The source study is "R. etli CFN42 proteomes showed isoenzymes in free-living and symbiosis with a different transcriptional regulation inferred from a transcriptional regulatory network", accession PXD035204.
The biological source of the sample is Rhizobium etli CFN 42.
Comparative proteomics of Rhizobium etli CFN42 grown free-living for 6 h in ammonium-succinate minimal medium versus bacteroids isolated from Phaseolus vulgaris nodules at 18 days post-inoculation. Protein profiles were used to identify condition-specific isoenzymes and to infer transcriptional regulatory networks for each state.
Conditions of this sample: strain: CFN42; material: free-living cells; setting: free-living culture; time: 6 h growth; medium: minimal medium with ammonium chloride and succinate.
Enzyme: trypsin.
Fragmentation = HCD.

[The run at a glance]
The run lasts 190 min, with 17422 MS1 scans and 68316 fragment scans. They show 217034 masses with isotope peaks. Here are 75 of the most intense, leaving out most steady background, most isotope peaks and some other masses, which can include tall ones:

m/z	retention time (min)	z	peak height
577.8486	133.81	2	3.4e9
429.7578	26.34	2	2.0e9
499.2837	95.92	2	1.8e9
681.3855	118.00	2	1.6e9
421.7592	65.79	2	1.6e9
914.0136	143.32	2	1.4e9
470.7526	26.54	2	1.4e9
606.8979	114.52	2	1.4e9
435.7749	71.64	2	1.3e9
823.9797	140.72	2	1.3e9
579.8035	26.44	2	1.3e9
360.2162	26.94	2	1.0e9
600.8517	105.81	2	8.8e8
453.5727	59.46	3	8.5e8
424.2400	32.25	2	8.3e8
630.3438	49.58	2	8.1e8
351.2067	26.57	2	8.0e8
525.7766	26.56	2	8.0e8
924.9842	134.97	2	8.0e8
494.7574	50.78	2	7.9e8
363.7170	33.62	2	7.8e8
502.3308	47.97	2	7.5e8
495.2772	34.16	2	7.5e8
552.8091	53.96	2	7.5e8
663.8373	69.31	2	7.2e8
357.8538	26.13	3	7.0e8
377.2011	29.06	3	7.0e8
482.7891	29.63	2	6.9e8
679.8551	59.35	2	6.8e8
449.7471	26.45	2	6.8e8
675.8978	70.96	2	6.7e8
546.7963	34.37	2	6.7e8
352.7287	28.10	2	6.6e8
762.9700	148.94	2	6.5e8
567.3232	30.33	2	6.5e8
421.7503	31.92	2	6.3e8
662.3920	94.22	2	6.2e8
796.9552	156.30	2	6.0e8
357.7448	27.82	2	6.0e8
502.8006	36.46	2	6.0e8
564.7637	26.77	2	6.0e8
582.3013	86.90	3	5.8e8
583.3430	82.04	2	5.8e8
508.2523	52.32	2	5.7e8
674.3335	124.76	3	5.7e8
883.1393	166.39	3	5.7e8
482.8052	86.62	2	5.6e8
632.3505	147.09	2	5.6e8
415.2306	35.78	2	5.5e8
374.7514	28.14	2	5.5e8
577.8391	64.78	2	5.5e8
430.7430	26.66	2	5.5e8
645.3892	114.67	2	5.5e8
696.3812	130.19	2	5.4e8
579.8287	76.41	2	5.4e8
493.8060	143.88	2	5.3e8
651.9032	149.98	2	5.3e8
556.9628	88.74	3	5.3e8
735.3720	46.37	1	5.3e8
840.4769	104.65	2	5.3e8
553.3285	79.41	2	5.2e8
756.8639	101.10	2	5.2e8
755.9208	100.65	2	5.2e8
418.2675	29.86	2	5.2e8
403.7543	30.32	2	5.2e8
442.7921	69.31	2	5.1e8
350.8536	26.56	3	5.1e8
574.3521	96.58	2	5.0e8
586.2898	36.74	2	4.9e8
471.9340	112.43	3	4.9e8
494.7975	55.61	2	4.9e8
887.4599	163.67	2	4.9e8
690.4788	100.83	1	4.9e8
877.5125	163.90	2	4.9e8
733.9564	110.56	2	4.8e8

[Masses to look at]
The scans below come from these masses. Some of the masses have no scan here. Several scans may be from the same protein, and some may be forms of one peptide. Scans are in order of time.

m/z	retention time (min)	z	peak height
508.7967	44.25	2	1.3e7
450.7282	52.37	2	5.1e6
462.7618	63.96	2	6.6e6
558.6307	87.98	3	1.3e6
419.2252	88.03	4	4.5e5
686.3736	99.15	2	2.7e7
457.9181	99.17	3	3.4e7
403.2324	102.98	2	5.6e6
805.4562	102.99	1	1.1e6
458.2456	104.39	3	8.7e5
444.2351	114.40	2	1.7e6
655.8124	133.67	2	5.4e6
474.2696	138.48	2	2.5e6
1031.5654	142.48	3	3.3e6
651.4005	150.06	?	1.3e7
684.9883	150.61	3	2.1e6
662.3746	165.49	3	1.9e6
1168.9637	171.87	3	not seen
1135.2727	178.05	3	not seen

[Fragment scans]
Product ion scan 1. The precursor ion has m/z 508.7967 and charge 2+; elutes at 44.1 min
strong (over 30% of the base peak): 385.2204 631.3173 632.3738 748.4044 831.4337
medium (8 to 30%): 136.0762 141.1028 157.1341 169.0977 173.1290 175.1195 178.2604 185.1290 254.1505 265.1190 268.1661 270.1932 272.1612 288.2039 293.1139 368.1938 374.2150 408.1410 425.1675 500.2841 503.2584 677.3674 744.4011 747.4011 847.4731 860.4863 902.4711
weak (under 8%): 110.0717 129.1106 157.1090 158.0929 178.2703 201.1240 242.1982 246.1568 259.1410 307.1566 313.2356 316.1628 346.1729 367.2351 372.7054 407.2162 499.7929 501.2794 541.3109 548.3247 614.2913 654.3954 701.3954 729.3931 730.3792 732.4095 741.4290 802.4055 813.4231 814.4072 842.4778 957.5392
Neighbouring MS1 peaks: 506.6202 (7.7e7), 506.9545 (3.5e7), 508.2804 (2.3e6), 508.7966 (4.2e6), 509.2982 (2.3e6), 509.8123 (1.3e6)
Best match: RLETLTQR
Estimated confidence: 45%
Competing matches: none in contention
Assigned peaks: 157.1090 y1-H2O, 158.0929 y1-NH3, 175.1195 y1, 242.1982 a2, 270.1932 b2, 499.7929 precursor-H2O++, 500.2841 b4, 729.3931 y6-H2O, 730.3792 y6-NH3, 747.4011 y6, 842.4778 b7, 860.4863 y7

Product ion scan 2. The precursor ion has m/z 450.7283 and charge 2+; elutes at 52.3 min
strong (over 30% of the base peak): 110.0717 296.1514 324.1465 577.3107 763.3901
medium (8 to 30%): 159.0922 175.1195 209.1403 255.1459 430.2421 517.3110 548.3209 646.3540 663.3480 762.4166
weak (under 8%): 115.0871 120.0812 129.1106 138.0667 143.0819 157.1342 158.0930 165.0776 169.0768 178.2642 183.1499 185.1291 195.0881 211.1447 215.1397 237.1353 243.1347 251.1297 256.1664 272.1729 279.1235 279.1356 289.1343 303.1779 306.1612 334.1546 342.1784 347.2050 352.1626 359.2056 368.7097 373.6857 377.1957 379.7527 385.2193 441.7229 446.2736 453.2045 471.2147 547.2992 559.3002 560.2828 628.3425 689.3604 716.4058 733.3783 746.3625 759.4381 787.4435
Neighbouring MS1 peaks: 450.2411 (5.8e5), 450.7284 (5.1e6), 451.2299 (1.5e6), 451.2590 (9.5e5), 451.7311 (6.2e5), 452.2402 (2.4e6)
Best match: HWFASPR
Estimated confidence: 99%
Competing matches: none in contention
Assigned peaks: 110.0717 imm. H, 120.0812 imm. F, 158.0930 y1-NH3, 159.0922 imm. W, 175.1195 y1, 255.1459 y2-NH3, 272.1729 y2, 296.1514 a2, 306.1612 int. WF-CO, 324.1465 b2, 334.1546 int. WF, 342.1784 y3-NH3, 359.2056 y3, 373.6857 y6-NH3++, 430.2421 y4, 441.7229 precursor-H2O++, 453.2045 b3-H2O, 471.2147 b3, 559.3002 y5-H2O, 560.2828 y5-NH3, 577.3107 y5, 746.3625 y6-NH3, 763.3901 y6

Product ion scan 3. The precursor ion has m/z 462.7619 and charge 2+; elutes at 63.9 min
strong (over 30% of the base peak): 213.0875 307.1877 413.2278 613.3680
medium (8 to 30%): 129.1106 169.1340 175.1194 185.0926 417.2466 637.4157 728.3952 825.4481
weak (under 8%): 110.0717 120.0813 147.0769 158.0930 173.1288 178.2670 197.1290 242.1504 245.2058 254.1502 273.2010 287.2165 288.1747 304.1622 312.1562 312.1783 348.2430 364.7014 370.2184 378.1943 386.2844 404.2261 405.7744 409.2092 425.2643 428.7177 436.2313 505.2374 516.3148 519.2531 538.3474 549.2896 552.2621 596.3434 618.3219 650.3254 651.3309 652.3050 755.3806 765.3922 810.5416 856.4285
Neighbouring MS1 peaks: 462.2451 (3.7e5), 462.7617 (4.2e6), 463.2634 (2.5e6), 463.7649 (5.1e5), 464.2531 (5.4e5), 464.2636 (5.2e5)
Best match: VPDPVIER
Estimated confidence: 99%
Competing matches: none in contention
Assigned peaks: 158.0930 y1-NH3, 169.1340 a2, 175.1194 y1, 185.0926 int. PD-CO, 197.1290 b2, 213.0875 int. PD, 304.1622 y2, 307.1877 y5++, 312.1562 b3, 364.7014 y6++, 404.2261 y7-H2O++, 409.2092 b4, 413.2278 y7++, 417.2466 y3, 516.3148 y4, 596.3434 y5-NH3, 613.3680 y5, 728.3952 y6, 825.4481 y7

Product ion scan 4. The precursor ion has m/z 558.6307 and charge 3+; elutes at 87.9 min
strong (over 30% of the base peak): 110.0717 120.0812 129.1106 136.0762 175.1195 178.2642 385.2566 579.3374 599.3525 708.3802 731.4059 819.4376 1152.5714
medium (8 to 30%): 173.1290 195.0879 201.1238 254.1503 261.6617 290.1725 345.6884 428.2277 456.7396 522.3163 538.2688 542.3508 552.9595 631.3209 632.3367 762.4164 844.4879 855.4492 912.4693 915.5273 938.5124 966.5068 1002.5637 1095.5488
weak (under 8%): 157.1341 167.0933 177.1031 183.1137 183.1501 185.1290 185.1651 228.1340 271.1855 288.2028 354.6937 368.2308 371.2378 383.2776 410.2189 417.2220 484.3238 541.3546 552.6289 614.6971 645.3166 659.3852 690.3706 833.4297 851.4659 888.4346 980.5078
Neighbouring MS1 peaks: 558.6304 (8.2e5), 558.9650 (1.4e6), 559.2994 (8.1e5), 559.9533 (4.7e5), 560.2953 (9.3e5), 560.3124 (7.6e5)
Best match: RILTDYGFEGHPLR
Estimated confidence: 99%
Competing matches: none in contention
Assigned peaks: 110.0717 imm. H, 120.0812 imm. F, 136.0762 imm. Y, 167.0933 int. GH-CO, 175.1195 y1, 195.0879 int. GH, 261.6617 y4++, 288.2028 y2, 290.1725 y5++, 345.6884 y6-H2O++, 354.6937 y6++, 368.2308 y3-NH3, 383.2776 b3, 385.2566 y3, 410.2189 b7++, 428.2277 y7++, 456.7396 y8++, 484.3238 b4, 522.3163 y4, 538.2688 y9++, 552.6289 precursor-H2O+++, 552.9595 precursor-NH3+++, 579.3374 y5, 599.3525 b5, 645.3166 b11++, 690.3706 y6-H2O, 708.3802 y6, 762.4164 b6, 819.4376 b7, 855.4492 y7, 912.4693 y8, 938.5124 a8, 966.5068 b8, 1095.5488 b9, 1152.5714 b10

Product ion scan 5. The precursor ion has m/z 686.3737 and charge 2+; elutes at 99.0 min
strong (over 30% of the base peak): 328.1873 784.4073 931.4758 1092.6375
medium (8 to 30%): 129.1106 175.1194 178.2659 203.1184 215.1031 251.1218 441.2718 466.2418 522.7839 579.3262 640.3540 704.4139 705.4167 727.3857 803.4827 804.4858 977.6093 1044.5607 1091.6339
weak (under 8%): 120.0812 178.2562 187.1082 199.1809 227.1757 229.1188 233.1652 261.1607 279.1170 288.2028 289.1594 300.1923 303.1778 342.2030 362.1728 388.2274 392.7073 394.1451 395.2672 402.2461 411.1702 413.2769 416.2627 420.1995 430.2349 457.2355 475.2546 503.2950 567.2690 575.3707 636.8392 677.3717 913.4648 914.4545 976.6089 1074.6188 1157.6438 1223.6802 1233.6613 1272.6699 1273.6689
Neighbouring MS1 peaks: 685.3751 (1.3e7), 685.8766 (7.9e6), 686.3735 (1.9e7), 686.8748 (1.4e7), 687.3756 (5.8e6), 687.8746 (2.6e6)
Best match: VDLIFGSHSQLR
Estimated confidence: 99%
Competing matches: none in contention
Assigned peaks: 120.0812 imm. F, 175.1194 y1, 187.1082 a2, 199.1809 int. LI-CO, 215.1031 b2, 227.1757 int. LI, 229.1188 int. DL, 233.1652 int. IF-CO, 261.1607 int. IF, 288.2028 y2, 300.1923 a3, 328.1873 b3, 342.2030 int. DLI, 392.7073 y7++, 413.2769 a4, 416.2627 y3, 441.2718 b4, 457.2355 y8-H2O++, 466.2418 y8++, 503.2950 y4, 522.7839 y9++, 579.3262 y10++, 636.8392 y11++, 640.3540 y5, 677.3717 precursor-H2O++, 727.3857 y6, 784.4073 y7, 913.4648 y8-H2O, 914.4545 y8-NH3, 931.4758 y8, 1044.5607 y9, 1157.6438 y10, 1272.6699 y11, 1273.6689 y11 M+1

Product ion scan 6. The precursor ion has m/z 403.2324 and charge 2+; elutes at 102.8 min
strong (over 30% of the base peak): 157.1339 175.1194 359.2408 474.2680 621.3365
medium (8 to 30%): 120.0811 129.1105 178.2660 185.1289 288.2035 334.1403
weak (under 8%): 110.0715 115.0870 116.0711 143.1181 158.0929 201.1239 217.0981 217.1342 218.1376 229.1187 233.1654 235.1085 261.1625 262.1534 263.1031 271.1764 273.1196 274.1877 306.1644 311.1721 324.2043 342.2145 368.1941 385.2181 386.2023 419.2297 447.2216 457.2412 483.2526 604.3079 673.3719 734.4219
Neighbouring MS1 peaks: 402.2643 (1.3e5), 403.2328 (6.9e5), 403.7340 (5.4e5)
Best match: ALFDAIR
Estimated confidence: 99%
Competing matches: none in contention
Assigned peaks: 120.0811 imm. F, 157.1339 a2, 158.0929 y1-NH3, 175.1194 y1, 185.1289 b2, 233.1654 int. LF-CO, 235.1085 int. FD-CO, 261.1625 int. LF, 263.1031 int. FD, 271.1764 y2-NH3, 288.2035 y2, 311.1721 y5++, 334.1403 int. FDA, 342.2145 y3-NH3, 359.2408 y3, 419.2297 a4, 447.2216 b4, 457.2412 y4-NH3, 474.2680 y4, 604.3079 y5-NH3, 621.3365 y5, 734.4219 y6

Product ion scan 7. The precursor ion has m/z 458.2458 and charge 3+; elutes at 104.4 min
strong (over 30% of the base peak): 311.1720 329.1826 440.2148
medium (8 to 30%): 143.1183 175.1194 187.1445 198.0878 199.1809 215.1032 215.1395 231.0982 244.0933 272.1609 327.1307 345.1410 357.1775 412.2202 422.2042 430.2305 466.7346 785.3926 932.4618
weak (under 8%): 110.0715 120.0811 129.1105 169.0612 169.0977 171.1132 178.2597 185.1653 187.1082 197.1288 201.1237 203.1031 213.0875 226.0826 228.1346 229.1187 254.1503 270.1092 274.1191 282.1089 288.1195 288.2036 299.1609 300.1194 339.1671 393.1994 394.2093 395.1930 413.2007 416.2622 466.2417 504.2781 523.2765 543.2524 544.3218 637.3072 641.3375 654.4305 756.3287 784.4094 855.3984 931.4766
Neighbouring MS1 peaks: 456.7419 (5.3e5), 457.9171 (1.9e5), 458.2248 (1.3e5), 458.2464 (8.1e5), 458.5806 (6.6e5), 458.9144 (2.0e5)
Compared with scan 5, this peptide measures about 0.98 Da heavier. Recurring here: scan 5's b2, y1 and y2. Moved by the same mass, divided by the ion's charge: that scan's y4 to 504.2781, y5 to 641.3375, y7 to 785.3926, y7++ to 393.1994, y8 to 932.4618.
Best match: VDLIFGSHSQ[+0.9840]LR
Estimated confidence: 75%
Competing matches: none in contention
Assigned peaks: 110.0715 imm. H, 120.0811 imm. F, 175.1194 y1, 187.1082 a2, 215.1032 b2, 288.2036 y2, 393.1994 y7++, 466.7346 y8++, 504.2781 y4, 523.2765 y9++, 641.3375 y5, 785.3926 y7, 932.4618 y8

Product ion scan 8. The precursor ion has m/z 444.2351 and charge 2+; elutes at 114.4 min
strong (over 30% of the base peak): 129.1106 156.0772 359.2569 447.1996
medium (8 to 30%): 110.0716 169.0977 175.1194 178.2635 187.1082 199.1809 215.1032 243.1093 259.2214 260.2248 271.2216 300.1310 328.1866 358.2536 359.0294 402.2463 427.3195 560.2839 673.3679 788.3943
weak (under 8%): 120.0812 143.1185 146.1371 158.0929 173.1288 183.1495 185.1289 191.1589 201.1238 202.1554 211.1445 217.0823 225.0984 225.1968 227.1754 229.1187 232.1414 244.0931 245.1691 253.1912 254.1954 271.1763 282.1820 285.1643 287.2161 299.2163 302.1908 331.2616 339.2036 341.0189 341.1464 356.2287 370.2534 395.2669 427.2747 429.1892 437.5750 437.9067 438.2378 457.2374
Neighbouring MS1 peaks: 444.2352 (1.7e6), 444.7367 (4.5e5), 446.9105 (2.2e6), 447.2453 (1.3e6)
Relative to scan 5, this peptide measures about 484.28 Da lighter. Shared peaks include scan 5's b2 and b3. Shifted by that mass: that scan's y5 to 156.0772 (y1 here), y6 to 243.1093 (y2 here), y7 to 300.1310 (y3 here), y8 to 447.1996 (y4 here), y9 to 560.2839 (y5 here).
Best match: VDLIFGSH
Estimated confidence: 99%
Competing matches: none in contention
Assigned peaks: 110.0716 imm. H, 120.0812 imm. F, 156.0772 y1, 187.1082 a2, 215.1032 b2, 225.0984 y2-H2O, 243.1093 y2, 300.1310 y3, 328.1866 b3, 429.1892 y4-H2O, 447.1996 y4, 560.2839 y5, 673.3679 y6, 788.3943 y7

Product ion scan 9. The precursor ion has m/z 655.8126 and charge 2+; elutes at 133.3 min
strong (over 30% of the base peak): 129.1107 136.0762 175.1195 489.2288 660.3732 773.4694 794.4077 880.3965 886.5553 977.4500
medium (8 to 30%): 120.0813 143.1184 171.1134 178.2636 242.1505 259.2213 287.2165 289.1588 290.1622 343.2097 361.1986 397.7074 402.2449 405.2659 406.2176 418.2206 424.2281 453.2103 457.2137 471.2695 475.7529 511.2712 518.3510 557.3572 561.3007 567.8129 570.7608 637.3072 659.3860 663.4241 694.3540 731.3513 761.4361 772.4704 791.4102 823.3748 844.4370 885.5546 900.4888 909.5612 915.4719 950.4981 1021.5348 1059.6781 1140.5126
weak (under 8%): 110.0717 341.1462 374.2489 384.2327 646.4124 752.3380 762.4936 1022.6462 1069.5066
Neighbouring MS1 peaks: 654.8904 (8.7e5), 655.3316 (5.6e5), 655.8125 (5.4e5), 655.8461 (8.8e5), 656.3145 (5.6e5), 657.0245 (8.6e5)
Best match: AVYPGADWFER
Estimated confidence: 99%
Competing matches: none in contention
Assigned peaks: 120.0813 imm. F, 136.0762 imm. Y, 143.1184 a2, 171.1134 b2, 175.1195 y1, 341.1462 int. PGAD, 489.2288 y8++, 570.7608 y9++, 637.3072 y4, 752.3380 y5, 823.3748 y6, 880.3965 y7, 977.4500 y8, 1140.5126 y9

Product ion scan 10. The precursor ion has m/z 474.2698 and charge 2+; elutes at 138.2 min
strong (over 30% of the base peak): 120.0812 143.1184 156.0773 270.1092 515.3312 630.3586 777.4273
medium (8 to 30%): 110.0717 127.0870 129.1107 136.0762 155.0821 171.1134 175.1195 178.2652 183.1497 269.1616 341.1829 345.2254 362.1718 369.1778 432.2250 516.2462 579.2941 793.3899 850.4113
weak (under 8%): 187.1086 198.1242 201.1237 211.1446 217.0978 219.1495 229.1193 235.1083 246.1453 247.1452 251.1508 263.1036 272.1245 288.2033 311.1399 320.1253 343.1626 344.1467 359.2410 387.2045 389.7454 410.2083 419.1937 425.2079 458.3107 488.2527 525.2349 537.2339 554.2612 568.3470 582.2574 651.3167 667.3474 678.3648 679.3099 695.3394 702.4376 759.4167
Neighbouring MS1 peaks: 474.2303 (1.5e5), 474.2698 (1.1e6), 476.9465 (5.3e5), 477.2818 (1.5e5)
Best match: GIFDGIGIR
Estimated confidence: 99%
Competing matches: none in contention
Assigned peaks: 120.0812 imm. F, 143.1184 a2, 171.1134 b2, 175.1195 y1, 288.2033 y2, 320.1253 int. FDG, 343.1626 int. DGIG, 345.2254 y3, 458.3107 y4, 515.3312 y5, 630.3586 y6, 759.4167 y7-H2O, 777.4273 y7

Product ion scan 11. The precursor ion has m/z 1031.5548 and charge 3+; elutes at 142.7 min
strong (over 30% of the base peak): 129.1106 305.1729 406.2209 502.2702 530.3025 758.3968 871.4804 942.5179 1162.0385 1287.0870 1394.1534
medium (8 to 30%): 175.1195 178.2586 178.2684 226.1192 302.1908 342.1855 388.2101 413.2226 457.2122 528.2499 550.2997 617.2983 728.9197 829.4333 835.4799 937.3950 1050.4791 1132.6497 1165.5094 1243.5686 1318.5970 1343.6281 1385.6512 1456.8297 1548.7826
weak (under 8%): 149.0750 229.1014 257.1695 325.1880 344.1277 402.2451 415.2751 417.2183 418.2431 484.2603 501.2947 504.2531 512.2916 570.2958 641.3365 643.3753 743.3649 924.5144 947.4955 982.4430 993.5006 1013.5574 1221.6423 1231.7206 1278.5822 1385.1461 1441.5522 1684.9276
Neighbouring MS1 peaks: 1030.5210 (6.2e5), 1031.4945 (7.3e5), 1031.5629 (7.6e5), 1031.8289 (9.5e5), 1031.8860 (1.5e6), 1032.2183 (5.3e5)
Best match: unidentified

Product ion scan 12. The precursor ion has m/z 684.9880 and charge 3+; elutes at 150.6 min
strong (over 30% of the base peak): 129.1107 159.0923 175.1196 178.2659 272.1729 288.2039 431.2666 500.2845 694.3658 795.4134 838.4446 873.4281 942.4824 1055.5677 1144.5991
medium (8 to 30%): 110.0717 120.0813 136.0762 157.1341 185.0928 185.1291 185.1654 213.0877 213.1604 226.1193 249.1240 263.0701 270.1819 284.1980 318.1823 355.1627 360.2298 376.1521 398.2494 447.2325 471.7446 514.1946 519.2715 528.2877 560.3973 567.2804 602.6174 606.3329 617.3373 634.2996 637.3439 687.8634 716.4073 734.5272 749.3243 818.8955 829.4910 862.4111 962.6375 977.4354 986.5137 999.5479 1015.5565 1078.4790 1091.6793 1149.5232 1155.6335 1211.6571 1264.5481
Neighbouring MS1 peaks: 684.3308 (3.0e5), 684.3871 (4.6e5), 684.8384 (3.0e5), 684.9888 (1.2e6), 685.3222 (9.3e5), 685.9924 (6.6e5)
Best match: ETWDM[+15.9949]YGVLFTGHPDLR
Estimated confidence: 99%
Competing matches: none in contention
Assigned peaks: 110.0717 imm. H, 120.0813 imm. F, 136.0762 imm. Y, 159.0923 imm. W, 175.1196 y1, 185.1654 int. VL-CO, 213.0877 b2-H2O, 213.1604 int. VL, 249.1240 int. FT, 263.0701 int. DM[+15.9949], 270.1819 int. GVL, 288.2039 y2, 360.2298 int. VLF, 471.7446 y8++, 500.2845 y4, 514.1946 b4-H2O, 528.2877 y9++, 606.3329 y11++, 637.3439 y5, 687.8634 y12++, 694.3658 y6, 795.4134 y7, 818.8955 y14++, 942.4824 y8, 1055.5677 y9, 1211.6571 y11

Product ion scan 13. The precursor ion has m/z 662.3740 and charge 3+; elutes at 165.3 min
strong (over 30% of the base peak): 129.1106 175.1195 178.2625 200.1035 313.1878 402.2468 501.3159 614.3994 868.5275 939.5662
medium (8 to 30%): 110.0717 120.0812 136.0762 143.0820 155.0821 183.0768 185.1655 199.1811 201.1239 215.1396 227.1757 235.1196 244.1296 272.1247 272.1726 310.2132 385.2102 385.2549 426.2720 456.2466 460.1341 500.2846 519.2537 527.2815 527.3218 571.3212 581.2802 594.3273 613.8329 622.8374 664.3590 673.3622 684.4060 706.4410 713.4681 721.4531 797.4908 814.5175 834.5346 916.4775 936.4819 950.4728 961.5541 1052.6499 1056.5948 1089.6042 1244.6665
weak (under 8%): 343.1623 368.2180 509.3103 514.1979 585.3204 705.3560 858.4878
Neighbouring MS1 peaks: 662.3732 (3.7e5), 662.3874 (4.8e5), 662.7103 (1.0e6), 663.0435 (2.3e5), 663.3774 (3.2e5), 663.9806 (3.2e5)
Best match: AQLLTLTGPEM[+15.9949]TVLVGGLR
Estimated confidence: 99%
Competing matches: none in contention
Assigned peaks: 155.0821 int. GP, 175.1195 y1, 183.0768 b2-NH3, 199.1811 int. LL-CO, 200.1035 b2, 201.1239 int. TV, 215.1396 int. LT, 227.1757 int. LL, 313.1878 b3, 402.2468 y4, 426.2720 b4, 501.3159 y5, 509.3103 b5-H2O, 527.3218 b5, 585.3204 y11-H2O++, 594.3273 y11++, 613.8329 y12-H2O++, 614.3994 y6, 622.8374 y12++, 664.3590 y13-H2O++, 673.3622 y13++, 713.4681 y7, 797.4908 y8-NH3, 814.5175 y8, 961.5541 y9, 1244.6665 y12
Likely co-fragmented peptide: AAEIAALIADIPR, charge 2, m/z 662.39; its peaks: 143.0820 b2, 272.1247 b3, 272.1726 y2, 385.2102 b4, 385.2549 y3, 456.2466 b5, 500.2846 y4, 527.2815 b6, 571.3212 y5, 684.4060 y6, 868.5275 y8, 939.5662 y9, 1052.6499 y10

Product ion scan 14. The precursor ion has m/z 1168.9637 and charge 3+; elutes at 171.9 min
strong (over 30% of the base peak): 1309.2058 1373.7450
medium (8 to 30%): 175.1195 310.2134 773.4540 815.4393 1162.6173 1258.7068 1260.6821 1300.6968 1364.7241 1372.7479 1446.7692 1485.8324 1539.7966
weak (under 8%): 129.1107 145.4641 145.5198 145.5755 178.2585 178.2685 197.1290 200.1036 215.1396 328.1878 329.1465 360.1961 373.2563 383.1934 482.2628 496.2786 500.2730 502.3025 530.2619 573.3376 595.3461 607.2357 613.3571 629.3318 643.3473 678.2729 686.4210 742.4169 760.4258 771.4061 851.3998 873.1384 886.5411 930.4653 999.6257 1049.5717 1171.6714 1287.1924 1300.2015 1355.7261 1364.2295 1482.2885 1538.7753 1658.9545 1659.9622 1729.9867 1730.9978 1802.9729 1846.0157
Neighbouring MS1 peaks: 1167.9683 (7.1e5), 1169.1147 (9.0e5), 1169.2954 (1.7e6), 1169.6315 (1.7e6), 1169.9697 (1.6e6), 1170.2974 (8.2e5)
Best match: LTLVDAFQPPVPETLRPVATTQTVDLAAAGAADR
Estimated confidence: 90%
Competing matches: none in contention
Assigned peaks: 145.5755 y2++, 175.1195 y1, 197.1290 b2-H2O, 200.1036 int. AAG, 215.1396 b2, 310.2134 b3-H2O, 328.1878 int. LVD, 595.3461 b6-H2O, 613.3571 b6, 742.4169 b7-H2O, 760.4258 b7, 815.4393 y9, 930.4653 y10, 1049.5717 y21++, 1162.6173 y23++, 1260.6821 y25++, 1300.2015 y26-H2O++, 1300.6968 y26-NH3++, 1309.2058 y26++, 1364.2295 y27-H2O++, 1364.7241 y27-NH3++, 1446.7692 y28++, 1482.2885 y29++, 1539.7966 y30++

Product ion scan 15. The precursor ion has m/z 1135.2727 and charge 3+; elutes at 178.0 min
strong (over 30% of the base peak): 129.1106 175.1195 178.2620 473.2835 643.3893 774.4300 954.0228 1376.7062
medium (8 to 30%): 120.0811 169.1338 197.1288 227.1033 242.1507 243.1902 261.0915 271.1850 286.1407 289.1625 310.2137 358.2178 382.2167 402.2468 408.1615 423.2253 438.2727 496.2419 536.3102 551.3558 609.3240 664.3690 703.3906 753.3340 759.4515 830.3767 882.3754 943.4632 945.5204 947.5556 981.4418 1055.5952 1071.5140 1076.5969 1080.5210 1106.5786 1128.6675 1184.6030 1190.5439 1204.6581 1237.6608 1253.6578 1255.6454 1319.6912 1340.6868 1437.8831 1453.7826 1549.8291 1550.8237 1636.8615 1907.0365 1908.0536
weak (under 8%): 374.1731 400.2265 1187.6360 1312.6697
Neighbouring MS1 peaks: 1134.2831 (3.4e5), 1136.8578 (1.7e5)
Best match: no confident match

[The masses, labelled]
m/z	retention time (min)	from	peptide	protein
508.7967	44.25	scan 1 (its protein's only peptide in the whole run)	RLETLTQR (only a guess)	Probable two-component response regulator protein (Q2JZ71), if the peptide is right (rests on one peptide)
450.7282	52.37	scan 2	HWFASPR	Probable UDP-glucose 4-epimerase protein (Q2JZK5)
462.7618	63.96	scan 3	VPDPVIER	Probable UDP-glucose 4-epimerase protein (Q2JZK5)
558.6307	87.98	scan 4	RILTDYGFEGHPLR	nuoC (or a close relative)
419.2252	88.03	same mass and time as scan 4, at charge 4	RILTDYGFEGHPLR	nuoC (or a close relative)
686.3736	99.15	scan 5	VDLIFGSHSQLR	katG
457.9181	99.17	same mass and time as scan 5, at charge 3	VDLIFGSHSQLR	katG
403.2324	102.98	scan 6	ALFDAIR	Probable UDP-glucose 4-epimerase protein (Q2JZK5)
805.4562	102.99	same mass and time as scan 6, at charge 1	ALFDAIR	Probable UDP-glucose 4-epimerase protein (Q2JZK5)
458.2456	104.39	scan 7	VDLIFGSHSQ[+0.9840]LR (uncertain)	katG, if the peptide is right
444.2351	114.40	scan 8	VDLIFGSH	katG
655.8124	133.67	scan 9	AVYPGADWFER	nuoC
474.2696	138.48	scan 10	GIFDGIGIR	Probable UDP-glucose 4-epimerase protein (Q2JZK5)
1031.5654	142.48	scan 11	unlabelled	-
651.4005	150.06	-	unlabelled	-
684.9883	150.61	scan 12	ETWDM[+15.9949]YGVLFTGHPDLR	nuoC (or a close relative)
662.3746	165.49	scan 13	AQLLTLTGPEM[+15.9949]TVLVGGLR	katG
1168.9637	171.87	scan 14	LTLVDAFQPPVPETLRPVATTQTVDLAAAGAADR	Probable UDP-glucose 4-epimerase protein (Q2JZK5)
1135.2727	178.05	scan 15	unlabelled	-

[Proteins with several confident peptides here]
- Scans 2, 3, 6, 10 and 14: 5 peptides of Probable UDP-glucose 4-epimerase protein (RHE_PF00088, Q2JZK5). These scans cover residues 24-57, 94-100, 159-167, 209-215 and 269-276 of its 318 residues.
- Scans 4, 9 and 12: 3 peptides of NADH-quinone oxidoreductase subunit C (nuoC, Q2K9T3). These scans cover residues 104-145 of its 200 residues. 2 of the peptides could also come from a close relative.
- Scans 5, 8 and 13: 3 peptides of Catalase-peroxidase (katG, Q2JZT8). These scans cover residues 603-621 and 682-693 of its 728 residues. Scan 7 may belong here too.